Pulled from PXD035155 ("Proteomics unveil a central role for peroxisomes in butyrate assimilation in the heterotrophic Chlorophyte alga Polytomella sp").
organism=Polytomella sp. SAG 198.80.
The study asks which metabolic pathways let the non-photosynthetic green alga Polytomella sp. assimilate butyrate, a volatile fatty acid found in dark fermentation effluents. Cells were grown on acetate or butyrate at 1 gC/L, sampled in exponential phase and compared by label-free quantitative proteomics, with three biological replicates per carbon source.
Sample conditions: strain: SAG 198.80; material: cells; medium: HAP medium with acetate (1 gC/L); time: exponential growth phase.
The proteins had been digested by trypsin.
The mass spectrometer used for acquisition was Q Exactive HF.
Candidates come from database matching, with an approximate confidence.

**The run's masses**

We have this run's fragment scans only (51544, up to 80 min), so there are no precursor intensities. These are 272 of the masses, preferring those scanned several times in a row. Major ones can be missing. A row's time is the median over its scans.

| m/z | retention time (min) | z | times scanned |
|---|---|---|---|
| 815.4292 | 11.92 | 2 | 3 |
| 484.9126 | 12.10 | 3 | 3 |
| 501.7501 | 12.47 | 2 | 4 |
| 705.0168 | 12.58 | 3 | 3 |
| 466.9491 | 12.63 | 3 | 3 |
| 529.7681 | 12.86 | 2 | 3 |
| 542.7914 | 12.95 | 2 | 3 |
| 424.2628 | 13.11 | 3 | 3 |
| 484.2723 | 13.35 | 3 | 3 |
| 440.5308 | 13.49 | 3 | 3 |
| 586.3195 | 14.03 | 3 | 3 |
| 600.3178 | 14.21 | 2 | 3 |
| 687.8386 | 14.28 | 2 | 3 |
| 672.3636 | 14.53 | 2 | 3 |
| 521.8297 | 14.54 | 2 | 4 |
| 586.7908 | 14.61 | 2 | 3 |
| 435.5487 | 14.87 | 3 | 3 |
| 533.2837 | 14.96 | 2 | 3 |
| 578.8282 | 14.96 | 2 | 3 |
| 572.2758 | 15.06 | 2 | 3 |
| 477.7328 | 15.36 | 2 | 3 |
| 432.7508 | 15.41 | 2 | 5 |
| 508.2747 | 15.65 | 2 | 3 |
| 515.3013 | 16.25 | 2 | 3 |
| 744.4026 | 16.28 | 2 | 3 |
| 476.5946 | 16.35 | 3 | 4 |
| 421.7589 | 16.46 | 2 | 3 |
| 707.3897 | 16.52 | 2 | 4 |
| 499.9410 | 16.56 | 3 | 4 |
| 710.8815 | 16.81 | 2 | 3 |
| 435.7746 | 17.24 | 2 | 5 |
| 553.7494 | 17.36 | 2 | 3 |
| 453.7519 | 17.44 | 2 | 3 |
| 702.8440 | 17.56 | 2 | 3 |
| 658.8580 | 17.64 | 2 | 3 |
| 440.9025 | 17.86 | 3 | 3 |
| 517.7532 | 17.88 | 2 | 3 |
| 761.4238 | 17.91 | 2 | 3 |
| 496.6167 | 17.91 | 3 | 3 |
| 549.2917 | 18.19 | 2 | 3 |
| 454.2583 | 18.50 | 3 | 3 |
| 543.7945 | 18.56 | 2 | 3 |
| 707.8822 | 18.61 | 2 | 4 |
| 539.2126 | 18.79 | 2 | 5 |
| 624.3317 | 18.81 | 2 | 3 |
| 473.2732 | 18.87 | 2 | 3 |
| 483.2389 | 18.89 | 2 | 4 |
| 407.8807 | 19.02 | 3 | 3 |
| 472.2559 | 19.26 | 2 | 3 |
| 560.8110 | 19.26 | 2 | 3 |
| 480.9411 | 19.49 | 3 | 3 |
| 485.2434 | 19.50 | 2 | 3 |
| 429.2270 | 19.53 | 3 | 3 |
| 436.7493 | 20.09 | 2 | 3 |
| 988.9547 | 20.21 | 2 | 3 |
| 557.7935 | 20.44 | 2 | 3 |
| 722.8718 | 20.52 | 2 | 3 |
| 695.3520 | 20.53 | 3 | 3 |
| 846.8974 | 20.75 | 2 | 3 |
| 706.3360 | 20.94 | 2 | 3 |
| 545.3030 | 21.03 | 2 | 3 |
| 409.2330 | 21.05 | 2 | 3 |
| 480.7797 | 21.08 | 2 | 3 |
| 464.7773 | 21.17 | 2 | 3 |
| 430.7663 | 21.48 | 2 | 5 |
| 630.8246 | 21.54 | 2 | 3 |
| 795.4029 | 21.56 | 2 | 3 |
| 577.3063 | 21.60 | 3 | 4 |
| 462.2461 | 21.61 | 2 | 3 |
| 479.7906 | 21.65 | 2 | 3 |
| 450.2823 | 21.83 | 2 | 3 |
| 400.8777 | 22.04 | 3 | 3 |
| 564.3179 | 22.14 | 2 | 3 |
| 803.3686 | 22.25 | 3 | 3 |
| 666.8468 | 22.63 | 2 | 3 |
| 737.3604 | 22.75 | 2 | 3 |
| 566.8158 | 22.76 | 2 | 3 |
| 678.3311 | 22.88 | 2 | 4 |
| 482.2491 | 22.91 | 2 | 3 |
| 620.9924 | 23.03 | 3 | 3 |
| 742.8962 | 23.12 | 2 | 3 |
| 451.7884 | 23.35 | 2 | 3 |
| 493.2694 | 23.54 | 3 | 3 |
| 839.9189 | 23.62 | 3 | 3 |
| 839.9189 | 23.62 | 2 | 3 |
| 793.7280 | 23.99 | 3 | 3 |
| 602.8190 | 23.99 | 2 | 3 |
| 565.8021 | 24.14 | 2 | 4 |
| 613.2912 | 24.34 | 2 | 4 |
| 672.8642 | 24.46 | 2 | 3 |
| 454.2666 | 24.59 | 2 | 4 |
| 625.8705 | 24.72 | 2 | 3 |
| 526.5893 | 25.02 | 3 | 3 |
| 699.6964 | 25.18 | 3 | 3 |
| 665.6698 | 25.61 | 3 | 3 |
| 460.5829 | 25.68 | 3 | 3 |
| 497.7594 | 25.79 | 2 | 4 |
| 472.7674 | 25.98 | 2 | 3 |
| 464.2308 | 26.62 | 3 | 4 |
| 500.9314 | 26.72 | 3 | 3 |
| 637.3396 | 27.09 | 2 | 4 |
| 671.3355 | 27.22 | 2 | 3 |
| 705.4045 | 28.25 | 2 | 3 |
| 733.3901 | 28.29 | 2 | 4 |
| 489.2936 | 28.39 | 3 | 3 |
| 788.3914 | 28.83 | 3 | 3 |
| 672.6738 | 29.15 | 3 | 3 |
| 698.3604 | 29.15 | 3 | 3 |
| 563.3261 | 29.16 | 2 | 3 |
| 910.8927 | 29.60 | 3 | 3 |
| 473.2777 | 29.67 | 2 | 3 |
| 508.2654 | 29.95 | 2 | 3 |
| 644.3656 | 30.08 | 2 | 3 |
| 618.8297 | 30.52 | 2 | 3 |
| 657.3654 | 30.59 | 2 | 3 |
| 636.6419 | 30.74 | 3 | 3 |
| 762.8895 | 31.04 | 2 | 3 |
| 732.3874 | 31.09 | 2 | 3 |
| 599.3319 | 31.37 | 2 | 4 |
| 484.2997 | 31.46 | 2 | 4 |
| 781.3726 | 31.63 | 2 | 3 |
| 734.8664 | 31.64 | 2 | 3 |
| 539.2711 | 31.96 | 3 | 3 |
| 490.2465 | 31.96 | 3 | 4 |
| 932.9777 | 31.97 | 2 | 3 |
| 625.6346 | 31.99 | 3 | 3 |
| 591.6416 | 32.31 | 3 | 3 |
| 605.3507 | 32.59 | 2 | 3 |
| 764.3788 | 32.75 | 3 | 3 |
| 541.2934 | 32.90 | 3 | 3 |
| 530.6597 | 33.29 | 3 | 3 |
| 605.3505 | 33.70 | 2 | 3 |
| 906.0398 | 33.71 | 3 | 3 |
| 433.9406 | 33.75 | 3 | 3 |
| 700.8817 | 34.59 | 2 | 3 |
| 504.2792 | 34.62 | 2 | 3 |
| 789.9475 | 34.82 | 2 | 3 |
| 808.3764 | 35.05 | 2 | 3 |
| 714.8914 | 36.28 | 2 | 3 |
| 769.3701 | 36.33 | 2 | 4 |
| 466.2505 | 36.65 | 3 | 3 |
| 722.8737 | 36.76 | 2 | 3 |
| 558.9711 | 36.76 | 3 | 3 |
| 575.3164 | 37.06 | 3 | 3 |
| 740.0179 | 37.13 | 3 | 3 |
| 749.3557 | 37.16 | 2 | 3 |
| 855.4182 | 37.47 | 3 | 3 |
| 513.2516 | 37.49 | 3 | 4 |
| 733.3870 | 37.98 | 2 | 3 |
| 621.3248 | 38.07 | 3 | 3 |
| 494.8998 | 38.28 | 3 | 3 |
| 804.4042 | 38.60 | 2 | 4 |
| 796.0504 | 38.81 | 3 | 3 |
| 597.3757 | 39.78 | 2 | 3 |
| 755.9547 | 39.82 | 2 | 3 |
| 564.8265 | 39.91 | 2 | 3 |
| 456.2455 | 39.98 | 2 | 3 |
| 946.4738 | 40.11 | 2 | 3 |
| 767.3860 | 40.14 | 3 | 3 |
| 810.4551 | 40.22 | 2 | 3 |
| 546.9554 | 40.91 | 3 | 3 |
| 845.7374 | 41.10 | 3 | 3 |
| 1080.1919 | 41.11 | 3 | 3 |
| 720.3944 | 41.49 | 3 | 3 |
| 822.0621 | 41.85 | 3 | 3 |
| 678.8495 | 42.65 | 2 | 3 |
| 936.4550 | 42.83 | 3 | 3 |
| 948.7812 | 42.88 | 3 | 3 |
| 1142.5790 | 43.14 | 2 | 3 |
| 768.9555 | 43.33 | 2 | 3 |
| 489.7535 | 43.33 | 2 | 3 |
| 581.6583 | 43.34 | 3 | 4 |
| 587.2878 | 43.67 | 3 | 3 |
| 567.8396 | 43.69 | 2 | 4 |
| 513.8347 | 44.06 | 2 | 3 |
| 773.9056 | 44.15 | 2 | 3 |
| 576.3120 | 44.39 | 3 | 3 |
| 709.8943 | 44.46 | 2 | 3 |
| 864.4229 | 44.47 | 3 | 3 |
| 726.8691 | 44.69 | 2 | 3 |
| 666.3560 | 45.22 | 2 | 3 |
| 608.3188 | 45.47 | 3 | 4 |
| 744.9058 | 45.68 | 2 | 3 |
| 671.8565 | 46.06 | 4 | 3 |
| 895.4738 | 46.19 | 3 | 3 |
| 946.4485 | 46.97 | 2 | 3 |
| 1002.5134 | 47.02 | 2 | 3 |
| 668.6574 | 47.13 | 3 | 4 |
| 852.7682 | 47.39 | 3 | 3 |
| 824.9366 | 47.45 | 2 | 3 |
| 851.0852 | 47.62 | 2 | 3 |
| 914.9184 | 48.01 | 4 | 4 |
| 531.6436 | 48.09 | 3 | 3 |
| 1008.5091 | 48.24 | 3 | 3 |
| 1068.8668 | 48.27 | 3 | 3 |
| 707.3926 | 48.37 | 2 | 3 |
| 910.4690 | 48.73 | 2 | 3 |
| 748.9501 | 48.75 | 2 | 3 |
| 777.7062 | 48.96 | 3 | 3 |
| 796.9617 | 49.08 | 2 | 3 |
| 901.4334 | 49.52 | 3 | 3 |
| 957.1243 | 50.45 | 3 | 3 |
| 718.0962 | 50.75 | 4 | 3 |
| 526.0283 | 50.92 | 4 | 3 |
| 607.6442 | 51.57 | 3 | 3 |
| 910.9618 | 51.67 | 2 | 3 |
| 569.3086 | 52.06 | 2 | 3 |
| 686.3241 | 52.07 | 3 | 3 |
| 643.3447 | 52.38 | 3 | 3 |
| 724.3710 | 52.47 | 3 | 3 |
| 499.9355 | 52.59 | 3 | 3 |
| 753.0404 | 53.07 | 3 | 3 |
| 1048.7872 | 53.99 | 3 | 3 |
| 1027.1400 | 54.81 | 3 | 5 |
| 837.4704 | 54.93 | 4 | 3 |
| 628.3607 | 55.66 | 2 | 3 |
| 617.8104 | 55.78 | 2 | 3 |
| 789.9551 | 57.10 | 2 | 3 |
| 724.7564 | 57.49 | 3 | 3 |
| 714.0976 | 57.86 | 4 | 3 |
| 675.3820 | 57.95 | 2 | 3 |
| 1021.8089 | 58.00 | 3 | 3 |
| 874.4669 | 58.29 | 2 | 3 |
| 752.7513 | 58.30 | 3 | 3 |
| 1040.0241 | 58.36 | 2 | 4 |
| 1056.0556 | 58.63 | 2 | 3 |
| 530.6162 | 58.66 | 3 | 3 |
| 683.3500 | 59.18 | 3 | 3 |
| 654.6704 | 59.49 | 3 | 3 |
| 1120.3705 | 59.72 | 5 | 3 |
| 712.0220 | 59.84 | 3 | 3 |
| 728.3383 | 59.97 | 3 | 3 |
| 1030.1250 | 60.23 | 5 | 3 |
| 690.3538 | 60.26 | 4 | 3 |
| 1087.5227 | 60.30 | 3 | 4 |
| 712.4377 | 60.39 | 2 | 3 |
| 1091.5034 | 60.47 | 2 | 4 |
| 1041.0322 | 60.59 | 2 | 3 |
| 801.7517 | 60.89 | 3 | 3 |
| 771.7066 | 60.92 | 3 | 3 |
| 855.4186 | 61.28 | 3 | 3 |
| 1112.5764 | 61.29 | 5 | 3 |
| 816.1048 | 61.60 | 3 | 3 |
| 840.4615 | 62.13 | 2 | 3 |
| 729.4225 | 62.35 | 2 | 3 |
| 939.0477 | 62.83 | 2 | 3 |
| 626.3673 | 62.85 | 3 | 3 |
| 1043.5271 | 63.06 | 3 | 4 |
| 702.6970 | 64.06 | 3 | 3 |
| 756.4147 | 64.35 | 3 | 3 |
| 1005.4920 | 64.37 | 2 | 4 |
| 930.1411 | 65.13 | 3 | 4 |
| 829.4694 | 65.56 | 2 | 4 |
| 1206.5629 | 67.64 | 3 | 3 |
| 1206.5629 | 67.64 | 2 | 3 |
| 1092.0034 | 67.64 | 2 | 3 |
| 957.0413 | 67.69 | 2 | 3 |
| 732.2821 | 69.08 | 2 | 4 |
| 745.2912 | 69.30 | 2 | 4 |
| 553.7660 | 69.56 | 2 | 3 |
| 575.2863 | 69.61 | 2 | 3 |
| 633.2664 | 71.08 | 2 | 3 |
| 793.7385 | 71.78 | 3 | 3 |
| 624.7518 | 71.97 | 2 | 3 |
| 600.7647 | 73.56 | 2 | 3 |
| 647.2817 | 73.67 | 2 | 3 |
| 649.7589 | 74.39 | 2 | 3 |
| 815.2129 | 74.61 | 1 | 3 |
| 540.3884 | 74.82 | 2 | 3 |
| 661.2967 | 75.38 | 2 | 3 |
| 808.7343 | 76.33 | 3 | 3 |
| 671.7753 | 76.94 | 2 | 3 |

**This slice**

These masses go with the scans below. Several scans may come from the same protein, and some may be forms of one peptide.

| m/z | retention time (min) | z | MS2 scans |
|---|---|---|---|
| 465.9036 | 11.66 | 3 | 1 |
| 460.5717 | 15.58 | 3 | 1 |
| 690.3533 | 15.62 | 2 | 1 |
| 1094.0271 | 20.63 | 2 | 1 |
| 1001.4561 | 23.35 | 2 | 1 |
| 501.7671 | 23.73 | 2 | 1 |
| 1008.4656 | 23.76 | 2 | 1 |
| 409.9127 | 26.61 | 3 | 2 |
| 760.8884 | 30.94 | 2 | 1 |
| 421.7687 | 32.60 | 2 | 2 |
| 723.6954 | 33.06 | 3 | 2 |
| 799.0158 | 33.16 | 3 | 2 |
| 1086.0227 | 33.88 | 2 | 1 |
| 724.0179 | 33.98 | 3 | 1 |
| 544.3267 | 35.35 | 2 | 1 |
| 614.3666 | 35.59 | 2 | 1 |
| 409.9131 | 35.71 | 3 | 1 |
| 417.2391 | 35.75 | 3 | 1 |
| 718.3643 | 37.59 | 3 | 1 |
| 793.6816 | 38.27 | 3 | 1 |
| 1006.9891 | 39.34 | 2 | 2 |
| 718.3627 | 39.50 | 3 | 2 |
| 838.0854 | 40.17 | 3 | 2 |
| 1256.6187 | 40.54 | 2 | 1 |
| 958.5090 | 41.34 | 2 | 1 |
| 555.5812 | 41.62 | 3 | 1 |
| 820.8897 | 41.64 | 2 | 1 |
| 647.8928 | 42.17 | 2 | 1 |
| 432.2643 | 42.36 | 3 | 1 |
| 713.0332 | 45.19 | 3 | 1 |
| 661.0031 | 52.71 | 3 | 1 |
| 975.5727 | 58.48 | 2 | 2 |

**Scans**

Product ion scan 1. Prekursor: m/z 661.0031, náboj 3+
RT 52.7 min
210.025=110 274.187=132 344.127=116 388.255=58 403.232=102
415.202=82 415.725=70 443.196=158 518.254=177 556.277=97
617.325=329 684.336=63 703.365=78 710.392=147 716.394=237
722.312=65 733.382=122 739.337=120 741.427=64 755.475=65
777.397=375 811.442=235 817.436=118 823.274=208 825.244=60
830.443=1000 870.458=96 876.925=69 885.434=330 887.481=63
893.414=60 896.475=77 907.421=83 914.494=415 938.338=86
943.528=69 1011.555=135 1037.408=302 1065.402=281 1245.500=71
Fragment annotation:
y7: 830.443
int. PMDV: 443.196
y6: 733.382
b7: 739.337
int. PMD: 344.127
int. PMDVL: 556.277
b9: 907.421
y7++: 415.725
y8: 943.528
b7-NH3: 722.312
int. PMDVLQ: 684.336
y3: 388.255
Candidates:
#1 VYNFSAGPAMLPMDVLQK | fairly high, 90%
From: Phosphoserine aminotransferase (PPAR00522_LOCUS22059, A0A7S0VRF6, Polytomella parva)

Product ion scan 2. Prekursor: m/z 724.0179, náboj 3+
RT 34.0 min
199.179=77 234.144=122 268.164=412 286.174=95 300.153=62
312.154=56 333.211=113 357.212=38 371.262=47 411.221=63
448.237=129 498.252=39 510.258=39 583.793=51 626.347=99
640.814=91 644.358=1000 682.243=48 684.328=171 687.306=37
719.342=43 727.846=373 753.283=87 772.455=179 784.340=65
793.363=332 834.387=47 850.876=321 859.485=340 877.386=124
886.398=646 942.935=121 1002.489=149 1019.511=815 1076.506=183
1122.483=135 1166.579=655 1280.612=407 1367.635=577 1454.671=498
Fragment annotation:
y6: 644.358
y9: 1019.511
y10: 1166.579
y16++: 886.398
y13: 1454.671
b3-H2O: 268.164
y11: 1280.612
y13++: 727.846
y8: 859.485
y14++: 793.363
y15++: 850.876
y7: 772.455
y12++: 684.328
y9-NH3: 1002.489
y4: 448.237
y16-H2O++: 877.386
y2: 234.144
y17++: 942.935
y3: 333.211
y6-H2O: 626.347
b3: 286.174
y11++: 640.814
int. PVDV: 411.221
int. IAD: 300.153
int. PVD: 312.154
y10++: 583.793
y9++: 510.258
int. PVDVS: 498.252
Candidates:
#1 ATLIADMSSNFC[Carbamidomethyl]SKPVDVSK | high, 99%
From: Phosphoserine aminotransferase (PPAR00522_LOCUS22059, A0A7S0VRF6, Polytomella parva)

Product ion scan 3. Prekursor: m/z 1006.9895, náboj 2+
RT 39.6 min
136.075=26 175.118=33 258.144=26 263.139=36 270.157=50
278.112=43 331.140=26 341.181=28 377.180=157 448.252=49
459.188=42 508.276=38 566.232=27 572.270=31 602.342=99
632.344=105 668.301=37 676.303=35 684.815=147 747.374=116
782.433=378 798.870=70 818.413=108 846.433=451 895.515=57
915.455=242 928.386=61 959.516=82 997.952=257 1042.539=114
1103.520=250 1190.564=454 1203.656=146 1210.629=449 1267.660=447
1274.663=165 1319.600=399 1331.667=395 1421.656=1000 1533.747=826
Fragment annotation:
y7: 846.433
y12-CH4SO: 1267.660
y12: 1331.667
y7-CH4SO: 782.433
y11: 1274.663
b3: 377.180
y5: 602.342
y8: 959.516
y8-CH4SO: 895.515
b2: 263.139
y2-NH3: 258.144
imm. Y: 136.075
Candidates:
#1 VYNFSAGPAM[Oxidation]LPM[Oxidation]DVLQK | fairly high, 90%
From: Phosphoserine aminotransferase (PPAR00522_LOCUS22059, A0A7S0VRF6, Polytomella parva)

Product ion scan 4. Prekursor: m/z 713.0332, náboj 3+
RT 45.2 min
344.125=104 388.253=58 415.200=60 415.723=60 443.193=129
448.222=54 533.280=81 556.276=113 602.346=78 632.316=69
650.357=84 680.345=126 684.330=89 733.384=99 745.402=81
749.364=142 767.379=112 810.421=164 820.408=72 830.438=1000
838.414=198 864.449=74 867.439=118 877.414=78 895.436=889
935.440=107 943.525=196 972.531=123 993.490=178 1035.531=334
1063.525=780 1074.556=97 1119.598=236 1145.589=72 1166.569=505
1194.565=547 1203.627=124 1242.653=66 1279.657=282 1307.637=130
Against scan 1, this peptide measures about 156.09 Da heavier. The peaks in common include scan 1's y3, y6, y7, y7++ and y8. Shifted by that mass: scan 1's b7 to 895.436 (b8 here), b9 to 1063.525 (b10 here).
Fragment annotation:
y7: 830.438
b8: 895.436
b10: 1063.525
b11: 1194.565
a11: 1166.569
a10: 1035.531
a12: 1279.657
b7: 838.414
y8: 943.525
a7: 810.421
b6-H2O: 749.364
b12: 1307.637
int. PMDV: 443.193
b5: 680.345
a8: 867.439
int. PMDVL: 556.276
b6: 767.379
int. PMD: 344.125
y6: 733.384
y9: 1074.556
int. PMDVLQ: 684.330
b4: 533.280
y5: 602.346
y10: 1145.589
b7-H2O: 820.408
y11: 1242.653
y7++: 415.723
y3: 388.253
b8++: 448.222
Candidates:
#1 RVYNFSAGPAMLPMDVLQK | high, 99%
From: Phosphoserine aminotransferase (PPAR00522_LOCUS22059, A0A7S0VRF6, Polytomella parva)

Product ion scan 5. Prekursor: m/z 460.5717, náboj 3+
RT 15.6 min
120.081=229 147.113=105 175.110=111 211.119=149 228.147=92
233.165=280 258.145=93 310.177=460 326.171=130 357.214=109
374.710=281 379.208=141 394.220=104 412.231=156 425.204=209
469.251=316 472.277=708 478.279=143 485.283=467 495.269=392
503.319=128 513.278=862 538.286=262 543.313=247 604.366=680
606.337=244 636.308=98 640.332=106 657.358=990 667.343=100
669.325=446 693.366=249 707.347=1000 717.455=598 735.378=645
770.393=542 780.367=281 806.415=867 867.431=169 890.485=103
Fragment annotation:
b5: 513.278
a5: 485.283
y2: 310.177
y5: 669.325
b5-H2O: 495.269
b9-H2O++: 469.251
y4: 538.286
b7-H2O: 693.366
y3: 425.204
y7: 867.431
b4: 412.231
b2-NH3: 211.119
y1: 147.113
b4-H2O: 394.220
b2: 228.147
Candidates:
#1 ARPSTPTMLDYK | high, 99%
From: Phosphoserine aminotransferase (PPAR00522_LOCUS22059, A0A7S0VRF6, Polytomella parva)

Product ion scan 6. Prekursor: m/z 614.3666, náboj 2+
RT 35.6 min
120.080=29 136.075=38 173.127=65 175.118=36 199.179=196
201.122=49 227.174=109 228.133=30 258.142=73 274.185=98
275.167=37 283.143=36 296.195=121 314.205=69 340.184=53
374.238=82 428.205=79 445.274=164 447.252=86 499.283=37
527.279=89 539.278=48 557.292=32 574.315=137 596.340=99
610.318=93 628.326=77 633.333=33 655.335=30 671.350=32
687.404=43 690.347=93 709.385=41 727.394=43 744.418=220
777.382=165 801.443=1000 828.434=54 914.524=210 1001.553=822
Fragment annotation:
y8: 801.443
y10: 1001.553
y7: 744.418
y9: 914.524
a2: 199.179
y4: 445.274
y5: 574.315
b3-H2O: 296.195
b2: 227.174
y3: 374.238
y2-NH3: 258.142
b3: 314.205
int. LS-CO: 173.127
int. LS: 201.122
y6: 687.404
y7-NH3: 727.394
y2: 275.167
y5-NH3: 557.292
int. VQ: 228.133
Candidates:
#1 LLSLGGLEAVQK | high, 99%
From: Phosphoserine aminotransferase (PPAR00522_LOCUS22059, A0A7S0VRF6, Polytomella parva)

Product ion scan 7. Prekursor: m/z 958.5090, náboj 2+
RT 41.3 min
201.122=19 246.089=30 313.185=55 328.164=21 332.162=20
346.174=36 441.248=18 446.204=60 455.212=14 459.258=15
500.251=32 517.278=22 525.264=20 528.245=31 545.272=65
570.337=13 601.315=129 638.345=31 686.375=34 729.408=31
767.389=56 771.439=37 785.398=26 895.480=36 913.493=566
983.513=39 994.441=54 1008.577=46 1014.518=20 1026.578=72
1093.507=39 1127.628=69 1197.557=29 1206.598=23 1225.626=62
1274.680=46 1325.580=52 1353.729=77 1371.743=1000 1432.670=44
Fragment annotation:
y12: 1371.743
y8: 913.493
y5: 601.315
y12-H2O: 1353.729
y9: 1026.578
y10: 1127.628
b5: 545.272
b4: 446.204
int. PSK: 313.185
y11: 1274.680
y8-H2O: 895.480
int. PFT: 346.174
y12++: 686.375
y6: 729.408
b5-NH3: 528.245
int. PSKPDL: 638.345
int. MN: 246.089
a5: 517.278
int. PFT-H2O: 328.164
b3: 332.162
int. PSKPD: 525.264
b2: 201.122
int. PFTI: 459.258
int. PDLE: 455.212
Candidates:
#1 SLMNVPFTIPSKPDLEK | high, 99%
From: Phosphoserine aminotransferase (PPAR00522_LOCUS22059, A0A7S0VRF6, Polytomella parva)

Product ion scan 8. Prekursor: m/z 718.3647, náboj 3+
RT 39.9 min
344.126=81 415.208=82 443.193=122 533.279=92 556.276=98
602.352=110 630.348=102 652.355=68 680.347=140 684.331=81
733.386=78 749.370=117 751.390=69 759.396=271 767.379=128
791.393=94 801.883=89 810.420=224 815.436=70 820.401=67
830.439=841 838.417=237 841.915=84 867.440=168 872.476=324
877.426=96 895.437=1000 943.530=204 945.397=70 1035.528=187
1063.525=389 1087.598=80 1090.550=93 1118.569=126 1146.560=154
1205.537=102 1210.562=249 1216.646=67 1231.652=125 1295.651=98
Against scan 4, the neutral mass is about 15.99 Da heavier. Shared peaks include scan 4's b6, b7, b8, b10, y5, y6, y7 and y8. Shifted by that mass: that scan's b11 to 1210.562, y9 to 1090.550.
Fragment annotation:
b8: 895.437
y7: 830.439
b10: 1063.525
b11: 1210.562
b7: 838.417
a7: 810.420
y8: 943.530
a10: 1035.528
a8: 867.440
b11-CH4SO: 1146.560
b5: 680.347
b6: 767.379
int. PMDV: 443.193
b6-H2O: 749.370
y5: 602.352
int. PMDVL: 556.276
b8-H2O: 877.426
y9: 1090.550
b4: 533.279
int. PMDVLQ: 684.331
int. PMD: 344.126
y6: 733.386
a5: 652.355
b7-H2O: 820.401
Candidates:
#1 RVYNFSAGPAM[Oxidation]LPMDVLQK | high, 99%
From: Phosphoserine aminotransferase (PPAR00522_LOCUS22059, A0A7S0VRF6, Polytomella parva)

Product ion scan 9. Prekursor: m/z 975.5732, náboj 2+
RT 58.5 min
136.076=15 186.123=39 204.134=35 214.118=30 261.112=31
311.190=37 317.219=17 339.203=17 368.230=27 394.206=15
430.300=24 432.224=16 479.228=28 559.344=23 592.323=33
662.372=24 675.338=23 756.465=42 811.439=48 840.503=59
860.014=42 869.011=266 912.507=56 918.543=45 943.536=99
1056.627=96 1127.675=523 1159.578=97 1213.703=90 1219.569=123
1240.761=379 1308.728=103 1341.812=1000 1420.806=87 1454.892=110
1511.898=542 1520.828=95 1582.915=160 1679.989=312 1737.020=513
Fragment annotation:
y12: 1341.812
y14: 1511.898
y10: 1127.675
y17: 1737.020
y11: 1240.761
y16: 1679.989
y17++: 869.011
y13: 1454.892
y9: 1056.627
b15: 1520.828
y16++: 840.503
y18++: 918.543
y14++: 756.465
y17-H2O++: 860.014
a2: 186.123
y2: 204.134
b2: 214.118
b6-NH3: 479.228
y4: 430.300
int. PAGL: 339.203
y3: 317.219
Candidates:
#1 NVGPAGLTIAIIREDLIGK | high, 99%
From: Phosphoserine aminotransferase (PPAR00522_LOCUS22059, A0A7S0VRF6, Polytomella parva)

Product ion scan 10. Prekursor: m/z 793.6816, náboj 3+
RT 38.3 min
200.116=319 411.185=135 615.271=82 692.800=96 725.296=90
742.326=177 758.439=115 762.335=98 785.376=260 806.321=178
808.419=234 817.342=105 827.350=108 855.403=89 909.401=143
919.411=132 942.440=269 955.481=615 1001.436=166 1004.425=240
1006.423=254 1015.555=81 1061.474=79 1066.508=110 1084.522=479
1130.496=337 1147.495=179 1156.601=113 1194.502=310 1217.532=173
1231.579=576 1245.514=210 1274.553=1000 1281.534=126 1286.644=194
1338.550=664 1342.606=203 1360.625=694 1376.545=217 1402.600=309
Fragment annotation:
y12-CH4SO: 1274.553
y12: 1338.550
y10: 1194.502
y8-CH4SO: 942.440
y6: 806.321
y6-CH4SO: 742.326
y11-CH4SO: 1217.532
y7: 919.411
y11: 1281.534
y13-NH3++: 725.296
Candidates:
#1 AQADLIDWQGSGMSIMEM[Oxidation]SHR | medium, 65%
#2 AQADLIDWQGSGMSIM[Oxidation]EMSHR | very low, 25%
The site of the modification is ambiguous.
From: Phosphoserine aminotransferase (PPAR00522_LOCUS22059, A0A7S0VRF6, Polytomella parva)
Looks chimeric with: QVEFEFEQQYLK, 2+, precursor 794.38. Ions: y6 808.419, b7 909.401, y7 955.481, y8 1084.522

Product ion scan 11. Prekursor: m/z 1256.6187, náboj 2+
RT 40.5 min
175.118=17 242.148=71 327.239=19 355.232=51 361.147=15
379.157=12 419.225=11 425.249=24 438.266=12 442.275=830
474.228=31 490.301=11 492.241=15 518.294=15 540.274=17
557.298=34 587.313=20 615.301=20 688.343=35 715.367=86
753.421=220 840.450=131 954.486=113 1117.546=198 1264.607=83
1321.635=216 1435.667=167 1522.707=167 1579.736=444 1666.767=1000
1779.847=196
Fragment annotation:
y16: 1666.767
y4: 442.275
y15: 1579.736
y7: 753.421
y12: 1321.635
y10: 1117.546
y17: 1779.847
y13: 1435.667
y14: 1522.707
y8: 840.450
y9: 954.486
b7-H2O: 715.367
y11: 1264.607
b3: 242.148
b4: 355.232
y5: 557.298
y4-NH3: 425.249
b6-NH3: 615.301
a4: 327.239
y5-NH3: 540.274
y1: 175.118
int. LYNT: 492.241
int. YNT-H2O: 361.147
b5: 518.294
int. YNT: 379.157
a5: 490.301
Candidates:
#1 AAVLYNTISGSNGFYNSPVDPAVR | high, 99%
From: Phosphoserine aminotransferase (PPAR00522_LOCUS22059, A0A7S0VRF6, Polytomella parva)

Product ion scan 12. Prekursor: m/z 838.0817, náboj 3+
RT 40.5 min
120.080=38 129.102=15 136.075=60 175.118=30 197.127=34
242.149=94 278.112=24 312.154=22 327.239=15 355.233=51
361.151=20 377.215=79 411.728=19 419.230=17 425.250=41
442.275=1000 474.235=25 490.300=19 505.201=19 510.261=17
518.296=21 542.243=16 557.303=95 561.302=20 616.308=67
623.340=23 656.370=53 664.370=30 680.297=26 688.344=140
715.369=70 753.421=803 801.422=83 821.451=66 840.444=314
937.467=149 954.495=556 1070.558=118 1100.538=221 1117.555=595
Same neutral mass as scan 11, in a different charge state and at about the same time. Shared peaks include that scan's b5, y1, y4, y5, y7, y8, y9 and y10.
Fragment annotation:
y4: 442.275
y7: 753.421
y10: 1117.555
y9: 954.495
y8: 840.444
y10-NH3: 1100.538
y9-NH3: 937.467
y5: 557.303
b3: 242.149
y7++: 377.215
b7-H2O: 715.369
imm. Y: 136.075
y6: 656.370
b4: 355.233
y4-NH3: 425.250
imm. F: 120.080
int. PV: 197.127
y1: 175.118
int. YN: 278.112
int. PVD: 312.154
b5: 518.296
a5: 490.300
y8-H2O++: 411.728
a4: 327.239
Candidates:
#1 AAVLYNTISGSNGFYNSPVDPAVR | fairly high, 90%
From: Phosphoserine aminotransferase (PPAR00522_LOCUS22059, A0A7S0VRF6, Polytomella parva)

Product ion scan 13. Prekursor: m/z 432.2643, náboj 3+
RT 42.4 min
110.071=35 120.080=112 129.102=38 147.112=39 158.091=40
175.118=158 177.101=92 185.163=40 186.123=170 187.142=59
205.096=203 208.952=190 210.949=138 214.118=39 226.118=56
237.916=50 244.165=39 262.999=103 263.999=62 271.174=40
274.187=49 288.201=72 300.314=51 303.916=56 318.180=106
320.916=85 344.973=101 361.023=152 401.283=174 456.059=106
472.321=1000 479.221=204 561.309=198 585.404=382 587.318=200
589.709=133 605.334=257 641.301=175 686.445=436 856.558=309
Compared with scan 9, this peptide measures about 655.36 Da lighter. The peaks in common include that scan's b2. Shifted by that mass: that scan's y10 to 472.321 (y4 here), y11 to 585.404 (y5 here), y12 to 686.445 (y6 here).
Fragment annotation:
y4: 472.321
y6: 686.445
y5: 585.404
y8: 856.558
b6-NH3: 479.221
y3: 401.283
a2: 186.123
y1: 175.118
y2: 288.201
int. GPA: 226.118
y2-NH3: 271.174
y1-NH3: 158.091
b2: 214.118
Candidates:
#1 NVGPAGLTIAIIR | high, 99%
From: Phosphoserine aminotransferase (PPAR00522_LOCUS22059, A0A7S0VRF6, Polytomella parva)

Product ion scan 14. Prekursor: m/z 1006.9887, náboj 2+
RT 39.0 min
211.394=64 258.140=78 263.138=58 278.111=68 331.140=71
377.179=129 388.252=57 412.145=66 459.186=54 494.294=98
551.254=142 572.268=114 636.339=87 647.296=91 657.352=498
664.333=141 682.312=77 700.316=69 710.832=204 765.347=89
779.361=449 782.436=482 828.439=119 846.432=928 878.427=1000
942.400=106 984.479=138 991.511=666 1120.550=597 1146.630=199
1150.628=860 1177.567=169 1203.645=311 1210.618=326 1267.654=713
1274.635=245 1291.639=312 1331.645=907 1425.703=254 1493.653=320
Same precursor as scan 3. The peaks in common include scan 3's b2, b3, y7, y11 and y12.
Fragment annotation:
y7: 846.432
y12: 1331.645
y12-CH4SO: 1267.654
y7-CH4SO: 782.436
y11: 1274.635
b3: 377.179
int. PM[Oxidation]DVL: 572.268
y2-NH3: 258.140
b6: 682.312
b2: 263.138
y3: 388.252
int. PM[Oxidation]DV: 459.186
Candidates:
#1 VYNFSAGPAM[Oxidation]LPM[Oxidation]DVLQK | fairly high, 90%
From: Phosphoserine aminotransferase (PPAR00522_LOCUS22059, A0A7S0VRF6, Polytomella parva)

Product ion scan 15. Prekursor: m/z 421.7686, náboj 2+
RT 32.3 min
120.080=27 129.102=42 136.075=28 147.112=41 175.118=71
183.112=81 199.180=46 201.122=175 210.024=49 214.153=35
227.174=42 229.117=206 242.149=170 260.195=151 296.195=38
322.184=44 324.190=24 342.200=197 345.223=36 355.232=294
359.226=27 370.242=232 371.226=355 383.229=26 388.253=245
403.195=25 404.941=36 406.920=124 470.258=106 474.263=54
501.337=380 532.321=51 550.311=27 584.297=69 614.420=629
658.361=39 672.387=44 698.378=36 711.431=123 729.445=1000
Fragment annotation:
y6: 729.445
y5: 614.420
y4: 501.337
y3-NH3: 371.226
int. LIQ: 355.232
y3: 388.253
y3-H2O: 370.242
b2: 229.117
b3: 342.200
a2: 201.122
int. IQ: 242.149
y2: 260.195
y6-H2O: 711.431
int. DLIQ: 470.258
int. LI-CO: 199.180
y1-H2O: 129.102
int. LI: 227.174
y1: 147.112
int. IQ-CO: 214.153
b3-H2O: 324.190
Candidates:
#1 LDLIQLK | high, 99%
From: Phosphoserine aminotransferase (PPAR00522_LOCUS22059, A0A7S0VRF6, Polytomella parva)

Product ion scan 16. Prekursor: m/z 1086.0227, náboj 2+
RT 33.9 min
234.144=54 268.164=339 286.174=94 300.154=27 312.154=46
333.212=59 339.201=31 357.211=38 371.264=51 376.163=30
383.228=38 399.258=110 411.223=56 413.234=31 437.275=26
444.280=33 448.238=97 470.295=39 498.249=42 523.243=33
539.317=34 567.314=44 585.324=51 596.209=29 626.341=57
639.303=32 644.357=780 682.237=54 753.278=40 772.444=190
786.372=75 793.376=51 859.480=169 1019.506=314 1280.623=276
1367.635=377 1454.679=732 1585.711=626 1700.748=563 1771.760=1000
Fragment annotation:
y16: 1771.760
y6: 644.357
y13: 1454.679
y14: 1585.711
y15: 1700.748
y12: 1367.635
b3-H2O: 268.164
y9: 1019.506
y11: 1280.623
y7: 772.444
y8: 859.480
b4: 399.258
y4: 448.238
b3: 286.174
y3: 333.212
y6-H2O: 626.341
int. PVDV: 411.223
y2: 234.144
a4: 371.264
y14++: 793.376
b6: 585.324
int. PVD: 312.154
b6-H2O: 567.314
int. PVDVS: 498.249
b5: 470.295
int. LIAD: 413.234
int. C[Carbamidomethyl]SK: 376.163
int. IAD: 300.154
Candidates:
#1 ATLIADMSSNFC[Carbamidomethyl]SKPVDVSK at M+1 | high, 99%
From: Phosphoserine aminotransferase (PPAR00522_LOCUS22059, A0A7S0VRF6, Polytomella parva)

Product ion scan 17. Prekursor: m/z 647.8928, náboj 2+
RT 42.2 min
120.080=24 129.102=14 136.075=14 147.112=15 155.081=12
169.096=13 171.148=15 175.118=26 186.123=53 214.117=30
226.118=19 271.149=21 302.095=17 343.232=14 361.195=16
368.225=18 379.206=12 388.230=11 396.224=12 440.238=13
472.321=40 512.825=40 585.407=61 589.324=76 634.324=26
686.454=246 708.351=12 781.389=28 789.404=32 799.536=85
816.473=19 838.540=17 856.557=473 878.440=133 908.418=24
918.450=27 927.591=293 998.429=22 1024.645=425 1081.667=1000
Same neutral mass as scan 13, in a different charge state and at about the same time. The peaks in common include that scan's b2, y1, y4, y5, y6 and y8.
Fragment annotation:
y11: 1081.667
y8: 856.557
y10: 1024.645
y9: 927.591
y6: 686.454
y7: 799.536
y5: 585.407
a2: 186.123
y4: 472.321
y10++: 512.825
b2: 214.117
y1: 175.118
int. GPA: 226.118
y8-H2O: 838.540
int. PA: 169.096
int. GP: 155.081
Candidates:
#1 NVGPAGLTIAIIR | high, 99%
From: Phosphoserine aminotransferase (PPAR00522_LOCUS22059, A0A7S0VRF6, Polytomella parva)

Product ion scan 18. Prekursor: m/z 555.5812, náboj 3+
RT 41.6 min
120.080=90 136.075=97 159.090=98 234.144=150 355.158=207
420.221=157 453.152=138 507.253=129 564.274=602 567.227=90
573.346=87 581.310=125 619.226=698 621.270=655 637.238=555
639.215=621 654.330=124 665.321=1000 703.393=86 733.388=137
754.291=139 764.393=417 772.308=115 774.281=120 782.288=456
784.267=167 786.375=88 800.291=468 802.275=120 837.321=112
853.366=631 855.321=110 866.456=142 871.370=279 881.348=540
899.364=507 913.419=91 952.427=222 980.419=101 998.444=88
Fragment annotation:
y6: 665.321
b6: 639.215
y5: 564.274
y7: 764.393
b7-H2O: 784.267
y3: 420.221
y2: 234.144
int. DVVD[Cation:Al]: 453.152
y4: 507.253
a7: 774.281
b7: 802.275
imm. W: 159.090
imm. Y: 136.075
Candidates:
#1 EGDVVDYVVTGSWSK + an aluminium ion in place of three protons (+23.958 Da) (site open) | fairly high, 90%
From: Phosphoserine aminotransferase (PPAR00522_LOCUS22059, A0A7S0VRF6, Polytomella parva)

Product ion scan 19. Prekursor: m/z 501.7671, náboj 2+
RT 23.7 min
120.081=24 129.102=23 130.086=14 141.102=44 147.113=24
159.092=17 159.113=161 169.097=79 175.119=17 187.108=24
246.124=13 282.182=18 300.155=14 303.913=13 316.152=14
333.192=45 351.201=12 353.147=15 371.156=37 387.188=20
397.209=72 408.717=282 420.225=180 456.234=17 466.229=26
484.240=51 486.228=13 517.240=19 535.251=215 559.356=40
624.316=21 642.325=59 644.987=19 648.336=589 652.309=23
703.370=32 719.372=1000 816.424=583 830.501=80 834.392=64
Fragment annotation:
y6: 719.372
y5: 648.336
y7: 816.424
y7++: 408.717
y4: 535.251
y3: 420.225
a2: 159.113
b2-H2O: 169.097
int. PAID: 397.209
int. PAIDS: 484.240
y2: 333.192
b2: 187.108
y1: 147.113
y1-H2O: 129.102
int. AIDS: 387.188
y4-H2O: 517.240
int. PAI: 282.182
imm. W: 159.092
y1-NH3: 130.086
int. IDS: 316.152
int. AID: 300.155
Candidates:
#1 SVPAIDSWK | high, 99%
From: Phosphoserine aminotransferase (PPAR00522_LOCUS22059, A0A7S0VRF6, Polytomella parva)

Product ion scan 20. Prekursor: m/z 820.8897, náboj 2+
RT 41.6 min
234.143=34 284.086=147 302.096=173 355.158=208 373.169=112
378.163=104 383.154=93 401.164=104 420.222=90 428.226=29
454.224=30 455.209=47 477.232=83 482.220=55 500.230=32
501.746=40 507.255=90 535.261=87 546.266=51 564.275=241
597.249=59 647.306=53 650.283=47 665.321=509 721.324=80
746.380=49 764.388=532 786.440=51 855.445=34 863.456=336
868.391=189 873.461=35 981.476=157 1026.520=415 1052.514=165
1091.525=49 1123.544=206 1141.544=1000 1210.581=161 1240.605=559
Relative to scan 18, this peptide measures about 23.96 Da lighter. The peaks in common include that scan's y2, y3, y4, y5, y6 and y7.
Fragment annotation:
y10: 1141.544
y11: 1240.605
y7: 764.388
y6: 665.321
y9: 1026.520
y8: 863.456
y5: 564.275
y10-H2O: 1123.544
b3: 302.096
b3-H2O: 284.086
a4: 373.169
b4: 401.164
int. VDY: 378.163
b4-H2O: 383.154
y3: 420.222
y4: 507.255
int. VVDY: 477.232
b6-H2O: 597.249
b5-H2O: 482.220
y6-H2O: 647.306
y5-H2O: 546.266
y7-H2O: 746.380
y2: 234.143
b5: 500.230
Candidates:
#1 EGDVVDYVVTGSWSK | high, 99%
From: Phosphoserine aminotransferase (PPAR00522_LOCUS22059, A0A7S0VRF6, Polytomella parva)

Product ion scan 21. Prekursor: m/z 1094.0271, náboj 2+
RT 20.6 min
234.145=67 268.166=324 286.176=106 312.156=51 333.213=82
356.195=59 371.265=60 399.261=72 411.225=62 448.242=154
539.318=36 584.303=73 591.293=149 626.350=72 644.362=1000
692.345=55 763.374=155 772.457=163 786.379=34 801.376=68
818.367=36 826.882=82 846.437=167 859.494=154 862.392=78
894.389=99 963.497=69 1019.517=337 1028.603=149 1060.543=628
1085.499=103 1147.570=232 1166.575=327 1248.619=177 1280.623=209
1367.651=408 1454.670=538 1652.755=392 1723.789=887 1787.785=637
Fragment annotation:
y6: 644.362
y16-CH4SO: 1723.789
y16: 1787.785
y13: 1454.670
y12: 1367.651
y15-CH4SO: 1652.755
y9: 1019.517
y10: 1166.575
b3-H2O: 268.166
y11: 1280.623
y7: 772.457
y8: 859.494
y4: 448.242
b3: 286.176
y16++: 894.389
y3: 333.213
y6-H2O: 626.350
b4: 399.261
y14++: 801.376
y2: 234.145
int. PVDV: 411.225
a4: 371.265
int. PVD: 312.156
Candidates:
#1 ATLIADM[Oxidation]SSNFC[Carbamidomethyl]SKPVDVSK at M+1 | high, 99%
From: Phosphoserine aminotransferase (PPAR00522_LOCUS22059, A0A7S0VRF6, Polytomella parva)

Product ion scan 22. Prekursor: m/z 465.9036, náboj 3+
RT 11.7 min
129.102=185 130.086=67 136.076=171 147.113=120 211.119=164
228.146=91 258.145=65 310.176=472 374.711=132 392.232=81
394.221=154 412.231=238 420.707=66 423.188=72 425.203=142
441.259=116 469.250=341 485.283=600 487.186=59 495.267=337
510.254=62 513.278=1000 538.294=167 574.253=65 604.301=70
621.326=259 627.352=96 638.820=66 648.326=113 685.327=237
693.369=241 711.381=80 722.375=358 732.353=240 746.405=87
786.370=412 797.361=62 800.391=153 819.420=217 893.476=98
Relative to scan 5, this peptide measures about 16.00 Da heavier. Shared peaks include scan 5's b2, b4, b5, y1, y2, y3 and y4. Shifted by that mass: that scan's y5 to 685.327.
Fragment annotation:
b5: 513.278
a5: 485.283
y2: 310.176
y6: 786.370
y6-CH4SO: 722.375
b5-H2O: 495.267
y5-CH4SO: 621.326
b7-H2O: 693.369
b4: 412.231
y5: 685.327
y7-CH4SO: 819.420
y1-H2O: 129.102
imm. Y: 136.076
y4: 538.294
b2-NH3: 211.119
b4-H2O: 394.221
y3: 425.203
y1: 147.113
b2: 228.146
b7: 711.381
y1-NH3: 130.086
b8-H2O++: 420.707
int. PTM[Oxidation]LD: 574.253
Candidates:
#1 ARPSTPTM[Oxidation]LDYK | high, 99%
From: Phosphoserine aminotransferase (PPAR00522_LOCUS22059, A0A7S0VRF6, Polytomella parva)

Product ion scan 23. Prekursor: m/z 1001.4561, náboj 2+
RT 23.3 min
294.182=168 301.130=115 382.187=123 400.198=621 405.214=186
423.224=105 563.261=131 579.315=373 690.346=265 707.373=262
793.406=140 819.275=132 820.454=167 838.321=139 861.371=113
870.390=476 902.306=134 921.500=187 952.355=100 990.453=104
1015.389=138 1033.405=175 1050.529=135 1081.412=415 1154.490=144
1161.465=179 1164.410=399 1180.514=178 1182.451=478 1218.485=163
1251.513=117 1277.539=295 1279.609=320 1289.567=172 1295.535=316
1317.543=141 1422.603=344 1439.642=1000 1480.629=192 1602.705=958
Fragment annotation:
y12: 1439.642
y13: 1602.705
b3: 400.198
b9: 1182.451
y14++: 870.390
b8: 1081.412
y5: 579.315
y12-NH3: 1422.603
y11: 1279.609
b10: 1295.535
b10-H2O: 1277.539
y6-NH3: 690.346
y6: 707.373
b12: 1480.629
y8: 921.500
y3-H2O: 405.214
y2: 294.182
y7: 820.454
b6: 838.321
y9: 1050.529
b4: 563.261
b3-H2O: 382.187
int. HY: 301.130
y14-H2O++: 861.371
y3: 423.224
b7: 952.355
Candidates:
#1 YVHYC[Carbamidomethyl]DNETIQGVEFK | high, 99%
From: Phosphoserine aminotransferase (PPAR00522_LOCUS22059, A0A7S0VRF6, Polytomella parva)

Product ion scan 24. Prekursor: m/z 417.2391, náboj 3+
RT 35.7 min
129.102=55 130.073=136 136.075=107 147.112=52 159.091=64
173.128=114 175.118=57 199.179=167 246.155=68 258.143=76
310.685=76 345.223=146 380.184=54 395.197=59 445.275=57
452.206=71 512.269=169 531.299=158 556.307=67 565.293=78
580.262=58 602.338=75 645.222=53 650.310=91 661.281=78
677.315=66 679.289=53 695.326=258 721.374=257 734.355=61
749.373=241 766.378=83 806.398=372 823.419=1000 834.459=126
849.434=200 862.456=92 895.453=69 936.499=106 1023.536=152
Fragment annotation:
y8: 823.419
y8-NH3: 806.398
y7-NH3: 749.373
y10++: 512.269
a2: 199.179
y10: 1023.536
y9: 936.499
y2-NH3: 258.143
y4: 445.275
y1-H2O: 129.102
y1: 147.112
Candidates:
#1 LLSLGGLEAVQK + a sodium ion in place of a proton (+21.982 Da) (site open) | low, 40%
From: Phosphoserine aminotransferase (PPAR00522_LOCUS22059, A0A7S0VRF6, Polytomella parva), if the peptide is right

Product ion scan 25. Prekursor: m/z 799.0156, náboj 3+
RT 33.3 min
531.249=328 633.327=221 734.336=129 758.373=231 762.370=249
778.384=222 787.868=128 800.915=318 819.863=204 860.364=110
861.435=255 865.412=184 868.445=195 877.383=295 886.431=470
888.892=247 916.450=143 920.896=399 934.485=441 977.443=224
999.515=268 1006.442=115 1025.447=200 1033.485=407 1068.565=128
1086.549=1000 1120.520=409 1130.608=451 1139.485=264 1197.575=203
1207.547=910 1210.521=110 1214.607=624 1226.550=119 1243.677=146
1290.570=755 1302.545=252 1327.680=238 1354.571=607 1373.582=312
Fragment annotation:
y12: 1354.571
y8: 1006.442
y10: 1210.521
Candidates:
#1 AQADLIDWQGSGM[Oxidation]SIM[Oxidation]EMSHR | very low, 35%
#2 AQADLIDWQGSGM[Oxidation]SIMEM[Oxidation]SHR | very low, 20%
The site of the modification is ambiguous.
From: Phosphoserine aminotransferase (PPAR00522_LOCUS22059, A0A7S0VRF6, Polytomella parva), if the peptide is right

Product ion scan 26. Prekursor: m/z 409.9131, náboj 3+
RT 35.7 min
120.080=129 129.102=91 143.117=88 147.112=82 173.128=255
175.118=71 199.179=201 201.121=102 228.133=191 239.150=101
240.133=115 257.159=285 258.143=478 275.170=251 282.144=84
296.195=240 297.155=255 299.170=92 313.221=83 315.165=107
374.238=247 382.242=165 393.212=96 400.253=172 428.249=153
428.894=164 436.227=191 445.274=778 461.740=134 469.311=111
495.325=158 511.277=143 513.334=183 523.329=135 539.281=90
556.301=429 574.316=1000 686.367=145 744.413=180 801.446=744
Same neutral mass as scan 6, at another charge and at about the same time. The peaks in common include scan 6's y2, y3, y4, y5 and y8.
Fragment annotation:
y5: 574.316
y4: 445.274
y8: 801.446
y2-NH3: 258.143
y5-H2O: 556.301
y2-H2O: 257.159
int. LS-CO: 173.128
y2: 275.170
y3: 374.238
b3-H2O: 296.195
a2: 199.179
int. VQ: 228.133
y4-NH3: 428.249
int. SLGG: 315.165
int. LS: 201.121
int. AVQ: 299.170
y1-H2O: 129.102
y1: 147.112
Candidates:
#1 LLSLGGLEAVQK | high, 99%
From: Phosphoserine aminotransferase (PPAR00522_LOCUS22059, A0A7S0VRF6, Polytomella parva)

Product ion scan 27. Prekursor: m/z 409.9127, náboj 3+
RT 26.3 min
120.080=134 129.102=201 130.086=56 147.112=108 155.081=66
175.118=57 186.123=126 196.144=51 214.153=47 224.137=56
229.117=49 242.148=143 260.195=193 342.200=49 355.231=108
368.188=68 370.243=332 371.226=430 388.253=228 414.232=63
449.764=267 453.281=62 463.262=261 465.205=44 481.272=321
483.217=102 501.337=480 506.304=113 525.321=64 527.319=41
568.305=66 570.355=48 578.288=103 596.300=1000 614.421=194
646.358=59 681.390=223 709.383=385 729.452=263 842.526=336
Against scan 15, the neutral mass is about 385.19 Da heavier. The peaks in common include that scan's y1, y2, y3, y4, y5 and y6.
Fragment annotation:
b6-H2O: 596.300
y4: 501.337
y3-NH3: 371.226
b7-H2O: 709.383
y7: 842.526
y3-H2O: 370.243
b5-H2O: 481.272
y6: 729.452
y3: 388.253
y1-H2O: 129.102
y5: 614.421
y2: 260.195
int. IQ: 242.148
int. GK: 186.123
y1: 147.112
int. LIQ: 355.231
b4-H2O: 368.188
int. GKLD: 414.232
y1-NH3: 130.086
int. LD: 229.117
int. LDL: 342.200
int. IQ-CO: 214.153
Candidates:
#1 EAGKLDLIQLK | high, 99%
From: Phosphoserine aminotransferase (PPAR00522_LOCUS22059, A0A7S0VRF6, Polytomella parva)

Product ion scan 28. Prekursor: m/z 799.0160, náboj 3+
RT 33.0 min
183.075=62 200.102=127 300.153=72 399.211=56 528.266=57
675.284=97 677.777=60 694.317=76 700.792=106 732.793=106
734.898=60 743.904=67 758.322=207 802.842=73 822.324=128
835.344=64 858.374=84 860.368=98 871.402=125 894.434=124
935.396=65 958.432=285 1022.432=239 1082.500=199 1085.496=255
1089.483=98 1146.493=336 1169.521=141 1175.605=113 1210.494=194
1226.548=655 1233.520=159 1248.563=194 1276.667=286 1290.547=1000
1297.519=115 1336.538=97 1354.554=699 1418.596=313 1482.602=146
Fragment annotation:
y12-CH4SO: 1290.547
y12: 1354.554
y10-CH4SO: 1146.493
y8-CH4SO: 958.432
y8: 1022.432
y6-CH4SO: 758.322
y10: 1210.494
y11-CH4SO: 1233.520
y13: 1482.602
y6: 822.324
b2: 200.102
y7-CH4SO: 871.402
y11: 1297.519
y5: 675.284
y12-H2O: 1336.538
int. ADL: 300.153
y7: 935.396
b2-NH3: 183.075
y12++: 677.777
y3: 399.211
Candidates:
#1 AQADLIDWQGSGMSIM[Oxidation]EM[Oxidation]SHR | high, 99%
From: Phosphoserine aminotransferase (PPAR00522_LOCUS22059, A0A7S0VRF6, Polytomella parva)

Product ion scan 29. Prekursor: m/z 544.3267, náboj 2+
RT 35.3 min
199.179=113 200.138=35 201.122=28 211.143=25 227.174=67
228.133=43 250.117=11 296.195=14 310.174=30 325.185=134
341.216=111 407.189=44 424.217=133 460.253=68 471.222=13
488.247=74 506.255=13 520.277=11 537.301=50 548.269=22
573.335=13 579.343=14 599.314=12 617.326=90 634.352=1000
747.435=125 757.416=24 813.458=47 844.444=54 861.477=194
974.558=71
Fragment annotation:
y5: 634.352
y7: 861.477
int. NIP: 325.185
y3: 424.217
y6: 747.435
a2: 199.179
b3: 341.216
y5-NH3: 617.326
int. PLNY: 488.247
y8: 974.558
b2: 227.174
y7-NH3: 844.444
y4: 537.301
y3-NH3: 407.189
int. LN: 228.133
int. LN-CO: 200.138
y2: 310.174
int. IP: 211.143
y4-NH3: 520.277
Candidates:
#1 LLNIPLNYK | high, 99%
From: Phosphoserine aminotransferase (PPAR00522_LOCUS22059, A0A7S0VRF6, Polytomella parva)

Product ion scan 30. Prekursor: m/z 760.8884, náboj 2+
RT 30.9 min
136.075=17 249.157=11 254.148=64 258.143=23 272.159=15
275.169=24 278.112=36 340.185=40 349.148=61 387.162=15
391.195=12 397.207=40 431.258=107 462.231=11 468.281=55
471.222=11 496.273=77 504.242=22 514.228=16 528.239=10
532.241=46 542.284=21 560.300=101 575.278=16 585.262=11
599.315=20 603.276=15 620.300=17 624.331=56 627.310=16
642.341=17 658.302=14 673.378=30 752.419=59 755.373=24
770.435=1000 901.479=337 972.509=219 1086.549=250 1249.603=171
Fragment annotation:
y7: 770.435
y8: 901.479
y10: 1086.549
y9: 972.509
y4: 431.258
y5: 560.300
int. PLEGV: 496.273
b3-H2O: 254.148
int. YNA: 349.148
y7-H2O: 752.419
int. PLEGVQ: 624.331
b5-NH3: 532.241
int. PLE: 340.185
int. PLEG: 397.207
int. YN: 278.112
y6: 673.378
y2: 275.169
y2-NH3: 258.143
y5-H2O: 542.284
imm. Y: 136.075
b6: 620.300
b3: 272.159
b6-NH3: 603.276
int. IYN: 391.195
int. MPLE: 471.222
int. IYNA: 462.231
Candidates:
#1 ASIYNAMPLEGVQK | high, 99%
From: Phosphoserine aminotransferase (PPAR00522_LOCUS22059, A0A7S0VRF6, Polytomella parva)

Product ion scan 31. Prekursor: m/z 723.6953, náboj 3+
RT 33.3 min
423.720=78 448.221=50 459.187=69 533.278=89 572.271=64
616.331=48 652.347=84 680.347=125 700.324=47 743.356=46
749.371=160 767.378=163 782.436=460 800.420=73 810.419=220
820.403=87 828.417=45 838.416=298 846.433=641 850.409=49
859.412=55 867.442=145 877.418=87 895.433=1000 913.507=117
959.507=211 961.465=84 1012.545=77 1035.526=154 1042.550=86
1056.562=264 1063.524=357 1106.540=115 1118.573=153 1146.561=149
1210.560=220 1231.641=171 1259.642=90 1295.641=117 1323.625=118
Relative to scan 8, this peptide measures about 15.99 Da heavier. The peaks in common include that scan's b4, b5, b6, b7, b8, b10 and b11. Moved by the same mass: that scan's y7 to 846.433, y8 to 959.507, y9 to 1106.540.
Fragment annotation:
b8: 895.433
y7: 846.433
y7-CH4SO: 782.436
b10: 1063.524
b7: 838.416
a7: 810.419
b11: 1210.560
y8: 959.507
b6: 767.378
b6-H2O: 749.371
a10: 1035.526
b11-CH4SO: 1146.561
a8: 867.442
b5: 680.347
y9: 1106.540
b12-CH4SO: 1259.642
b4: 533.278
b8-H2O: 877.418
b7-H2O: 820.403
y9-CH4SO: 1042.550
a5: 652.347
y7++: 423.720
int. PM[Oxidation]DV: 459.187
int. PM[Oxidation]DVL: 572.271
b8++: 448.221
int. PM[Oxidation]DVLQ: 700.324
y7-H2O: 828.417
Candidates:
#1 RVYNFSAGPAM[Oxidation]LPM[Oxidation]DVLQK | fairly high, 90%
From: Phosphoserine aminotransferase (PPAR00522_LOCUS22059, A0A7S0VRF6, Polytomella parva)

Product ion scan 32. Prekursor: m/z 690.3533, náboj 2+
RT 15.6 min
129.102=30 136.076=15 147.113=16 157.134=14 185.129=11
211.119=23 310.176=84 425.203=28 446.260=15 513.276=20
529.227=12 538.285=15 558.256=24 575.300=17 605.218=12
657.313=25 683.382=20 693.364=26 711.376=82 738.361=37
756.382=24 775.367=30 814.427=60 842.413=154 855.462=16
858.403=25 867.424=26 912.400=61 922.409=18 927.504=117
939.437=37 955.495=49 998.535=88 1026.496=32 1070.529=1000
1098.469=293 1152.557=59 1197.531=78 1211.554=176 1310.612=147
The same neutral mass as scan 5, in a different charge state and at about the same time. The peaks in common include that scan's b5, y1, y2, y3, y4 and y7.
Fragment annotation:
b10: 1070.529
b8: 842.413
a9: 927.504
y2: 310.176
b7: 711.376
y10: 1152.557
b9: 955.495
y1-H2O: 129.102
y3: 425.203
y7: 867.424
b7-H2O: 693.364
int. PTMLD: 558.256
b2-NH3: 211.119
b5: 513.276
a7: 683.382
y1: 147.113
imm. Y: 136.076
y4: 538.285
Candidates:
#1 ARPSTPTMLDYK | high, 99%
From: Phosphoserine aminotransferase (PPAR00522_LOCUS22059, A0A7S0VRF6, Polytomella parva)

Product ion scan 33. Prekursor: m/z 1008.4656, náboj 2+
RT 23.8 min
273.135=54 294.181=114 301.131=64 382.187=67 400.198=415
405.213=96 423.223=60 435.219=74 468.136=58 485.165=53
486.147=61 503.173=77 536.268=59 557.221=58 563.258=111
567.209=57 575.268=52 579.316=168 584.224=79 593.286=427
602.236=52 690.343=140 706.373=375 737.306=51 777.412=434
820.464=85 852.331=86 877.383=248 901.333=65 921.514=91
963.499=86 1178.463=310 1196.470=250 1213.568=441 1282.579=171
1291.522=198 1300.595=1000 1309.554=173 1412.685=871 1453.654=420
Against scan 23, this peptide measures about 14.02 Da heavier. The peaks in common include that scan's b3, b4, y2, y3, y5, y7 and y8. Moved by the same mass, divided by the ion's charge: that scan's b6 to 852.331, b9 to 1196.470, b10 to 1309.554, y12 to 1453.654, y14++ to 877.383.
Fragment annotation:
y12: 1453.654
b3: 400.198
b9-H2O: 1178.463
b9: 1196.470
y14++: 877.383
b10-H2O: 1291.522
b10: 1309.554
y5: 579.316
y6-NH3: 690.343
y2: 294.181
b4: 563.258
y3-H2O: 405.213
y8: 921.514
b6: 852.331
y7: 820.464
b3-H2O: 382.187
y3: 423.223
b5: 737.306
Candidates:
#1 YVHYC[Propionamide]DNETIQGVEFK | fairly high, 90%
From: Phosphoserine aminotransferase (PPAR00522_LOCUS22059, A0A7S0VRF6, Polytomella parva)

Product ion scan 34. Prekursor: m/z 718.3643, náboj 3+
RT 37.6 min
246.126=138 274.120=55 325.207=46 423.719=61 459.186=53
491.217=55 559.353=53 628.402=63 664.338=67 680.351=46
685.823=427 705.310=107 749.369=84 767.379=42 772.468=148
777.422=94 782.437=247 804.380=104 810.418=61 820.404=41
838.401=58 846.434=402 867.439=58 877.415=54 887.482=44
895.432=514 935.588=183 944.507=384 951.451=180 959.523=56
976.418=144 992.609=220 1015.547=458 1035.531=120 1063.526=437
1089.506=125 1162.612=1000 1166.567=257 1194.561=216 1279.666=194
The same precursor as scan 8, but 2 min earlier. A modification may sit on another residue here, which would move the fragments between the two sites. Shared peaks include scan 8's b5, b6, b7, b8 and b10.
Fragment annotation:
b8: 895.432
b10: 1063.526
y7: 846.434
a11: 1166.567
y7-CH4SO: 782.437
b11: 1194.561
a10: 1035.531
b6-H2O: 749.369
a7: 810.418
y7++: 423.719
a8: 867.439
b7: 838.401
y8: 959.523
b8-H2O: 877.415
int. PM[Oxidation]DV: 459.186
b5: 680.351
b6: 767.379
b7-H2O: 820.404
Candidates:
#1 RVYNFSAGPAMLPM[Oxidation]DVLQK | fairly high, 90%
From: Phosphoserine aminotransferase (PPAR00522_LOCUS22059, A0A7S0VRF6, Polytomella parva)

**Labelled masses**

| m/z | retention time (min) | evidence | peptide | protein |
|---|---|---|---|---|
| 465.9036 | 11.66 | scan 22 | ARPSTPTM[Oxidation]LDYK | Phosphoserine aminotransferase (A0A7S0VRF6) |
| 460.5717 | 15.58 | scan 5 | ARPSTPTMLDYK | Phosphoserine aminotransferase (A0A7S0VRF6) |
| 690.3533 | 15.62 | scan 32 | ARPSTPTMLDYK | Phosphoserine aminotransferase (A0A7S0VRF6) |
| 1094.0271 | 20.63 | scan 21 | ATLIADM[Oxidation]SSNFC[Carbamidomethyl]SKPVDVSK at M+1 | Phosphoserine aminotransferase (A0A7S0VRF6) |
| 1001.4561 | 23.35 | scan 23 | YVHYC[Carbamidomethyl]DNETIQGVEFK | Phosphoserine aminotransferase (A0A7S0VRF6) |
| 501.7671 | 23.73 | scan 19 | SVPAIDSWK | Phosphoserine aminotransferase (A0A7S0VRF6) |
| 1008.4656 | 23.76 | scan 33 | YVHYC[Propionamide]DNETIQGVEFK | Phosphoserine aminotransferase (A0A7S0VRF6) |
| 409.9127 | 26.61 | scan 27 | EAGKLDLIQLK | Phosphoserine aminotransferase (A0A7S0VRF6) |
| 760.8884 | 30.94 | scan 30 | ASIYNAMPLEGVQK | Phosphoserine aminotransferase (A0A7S0VRF6) |
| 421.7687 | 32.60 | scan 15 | LDLIQLK | Phosphoserine aminotransferase (A0A7S0VRF6) |
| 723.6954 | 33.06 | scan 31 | RVYNFSAGPAM[Oxidation]LPM[Oxidation]DVLQK | Phosphoserine aminotransferase (A0A7S0VRF6) |
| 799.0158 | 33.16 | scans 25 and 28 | AQADLIDWQGSGMSIM[Oxidation]EM[Oxidation]SHR | Phosphoserine aminotransferase (A0A7S0VRF6) |
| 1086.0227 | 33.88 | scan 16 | ATLIADMSSNFC[Carbamidomethyl]SKPVDVSK at M+1 | Phosphoserine aminotransferase (A0A7S0VRF6) |
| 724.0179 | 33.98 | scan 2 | ATLIADMSSNFC[Carbamidomethyl]SKPVDVSK | Phosphoserine aminotransferase (A0A7S0VRF6) |
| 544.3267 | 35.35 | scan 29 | LLNIPLNYK | Phosphoserine aminotransferase (A0A7S0VRF6) |
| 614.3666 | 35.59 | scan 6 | LLSLGGLEAVQK | Phosphoserine aminotransferase (A0A7S0VRF6) |
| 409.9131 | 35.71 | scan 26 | LLSLGGLEAVQK | Phosphoserine aminotransferase (A0A7S0VRF6) |
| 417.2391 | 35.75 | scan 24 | LLSLGGLEAVQK + a sodium ion in place of a proton (+21.982 Da) (site open) (only a guess) | Phosphoserine aminotransferase (A0A7S0VRF6), if the peptide is right |
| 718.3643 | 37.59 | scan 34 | RVYNFSAGPAMLPM[Oxidation]DVLQK | Phosphoserine aminotransferase (A0A7S0VRF6) |
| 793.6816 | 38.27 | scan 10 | AQADLIDWQGSGMSIMEM[Oxidation]SHR (site uncertain) | Phosphoserine aminotransferase (A0A7S0VRF6) |
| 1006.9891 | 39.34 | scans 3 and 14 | VYNFSAGPAM[Oxidation]LPM[Oxidation]DVLQK | Phosphoserine aminotransferase (A0A7S0VRF6) |
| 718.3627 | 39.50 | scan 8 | RVYNFSAGPAM[Oxidation]LPMDVLQK | Phosphoserine aminotransferase (A0A7S0VRF6) |
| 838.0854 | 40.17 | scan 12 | AAVLYNTISGSNGFYNSPVDPAVR | Phosphoserine aminotransferase (A0A7S0VRF6) |
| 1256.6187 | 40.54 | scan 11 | AAVLYNTISGSNGFYNSPVDPAVR | Phosphoserine aminotransferase (A0A7S0VRF6) |
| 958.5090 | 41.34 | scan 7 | SLMNVPFTIPSKPDLEK | Phosphoserine aminotransferase (A0A7S0VRF6) |
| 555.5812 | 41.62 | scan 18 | EGDVVDYVVTGSWSK, carrying an aluminium ion in place of three protons (+23.958 Da) at an undetermined site | Phosphoserine aminotransferase (A0A7S0VRF6) |
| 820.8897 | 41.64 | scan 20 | EGDVVDYVVTGSWSK | Phosphoserine aminotransferase (A0A7S0VRF6) |
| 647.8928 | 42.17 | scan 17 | NVGPAGLTIAIIR | Phosphoserine aminotransferase (A0A7S0VRF6) |
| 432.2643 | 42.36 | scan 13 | NVGPAGLTIAIIR | Phosphoserine aminotransferase (A0A7S0VRF6) |
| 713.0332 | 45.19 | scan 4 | RVYNFSAGPAMLPMDVLQK | Phosphoserine aminotransferase (A0A7S0VRF6) |
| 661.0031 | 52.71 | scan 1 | VYNFSAGPAMLPMDVLQK | Phosphoserine aminotransferase (A0A7S0VRF6) |
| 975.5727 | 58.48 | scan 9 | NVGPAGLTIAIIREDLIGK | Phosphoserine aminotransferase (A0A7S0VRF6) |

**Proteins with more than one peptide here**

- Scans 1, 2, 3, 4, 5, 6, 7, 8, 9, 10, 11, 12, 13, 14, 15, 16, 17, 18, 19, 20, 21, 22, 23, 26, 27, 28, 29, 30, 31, 32, 33 and 34: 17 peptides of Phosphoserine aminotransferase (PPAR00522_LOCUS22059, A0A7S0VRF6, Polytomella parva). These scans cover residues 37-76, 94-102, 124-138, 160-168, 175-190, 197-216, 227-257, 284-295, 301-341, 346-356 and 366-379 of its 392 residues. Scans 24 and 25 may belong here too.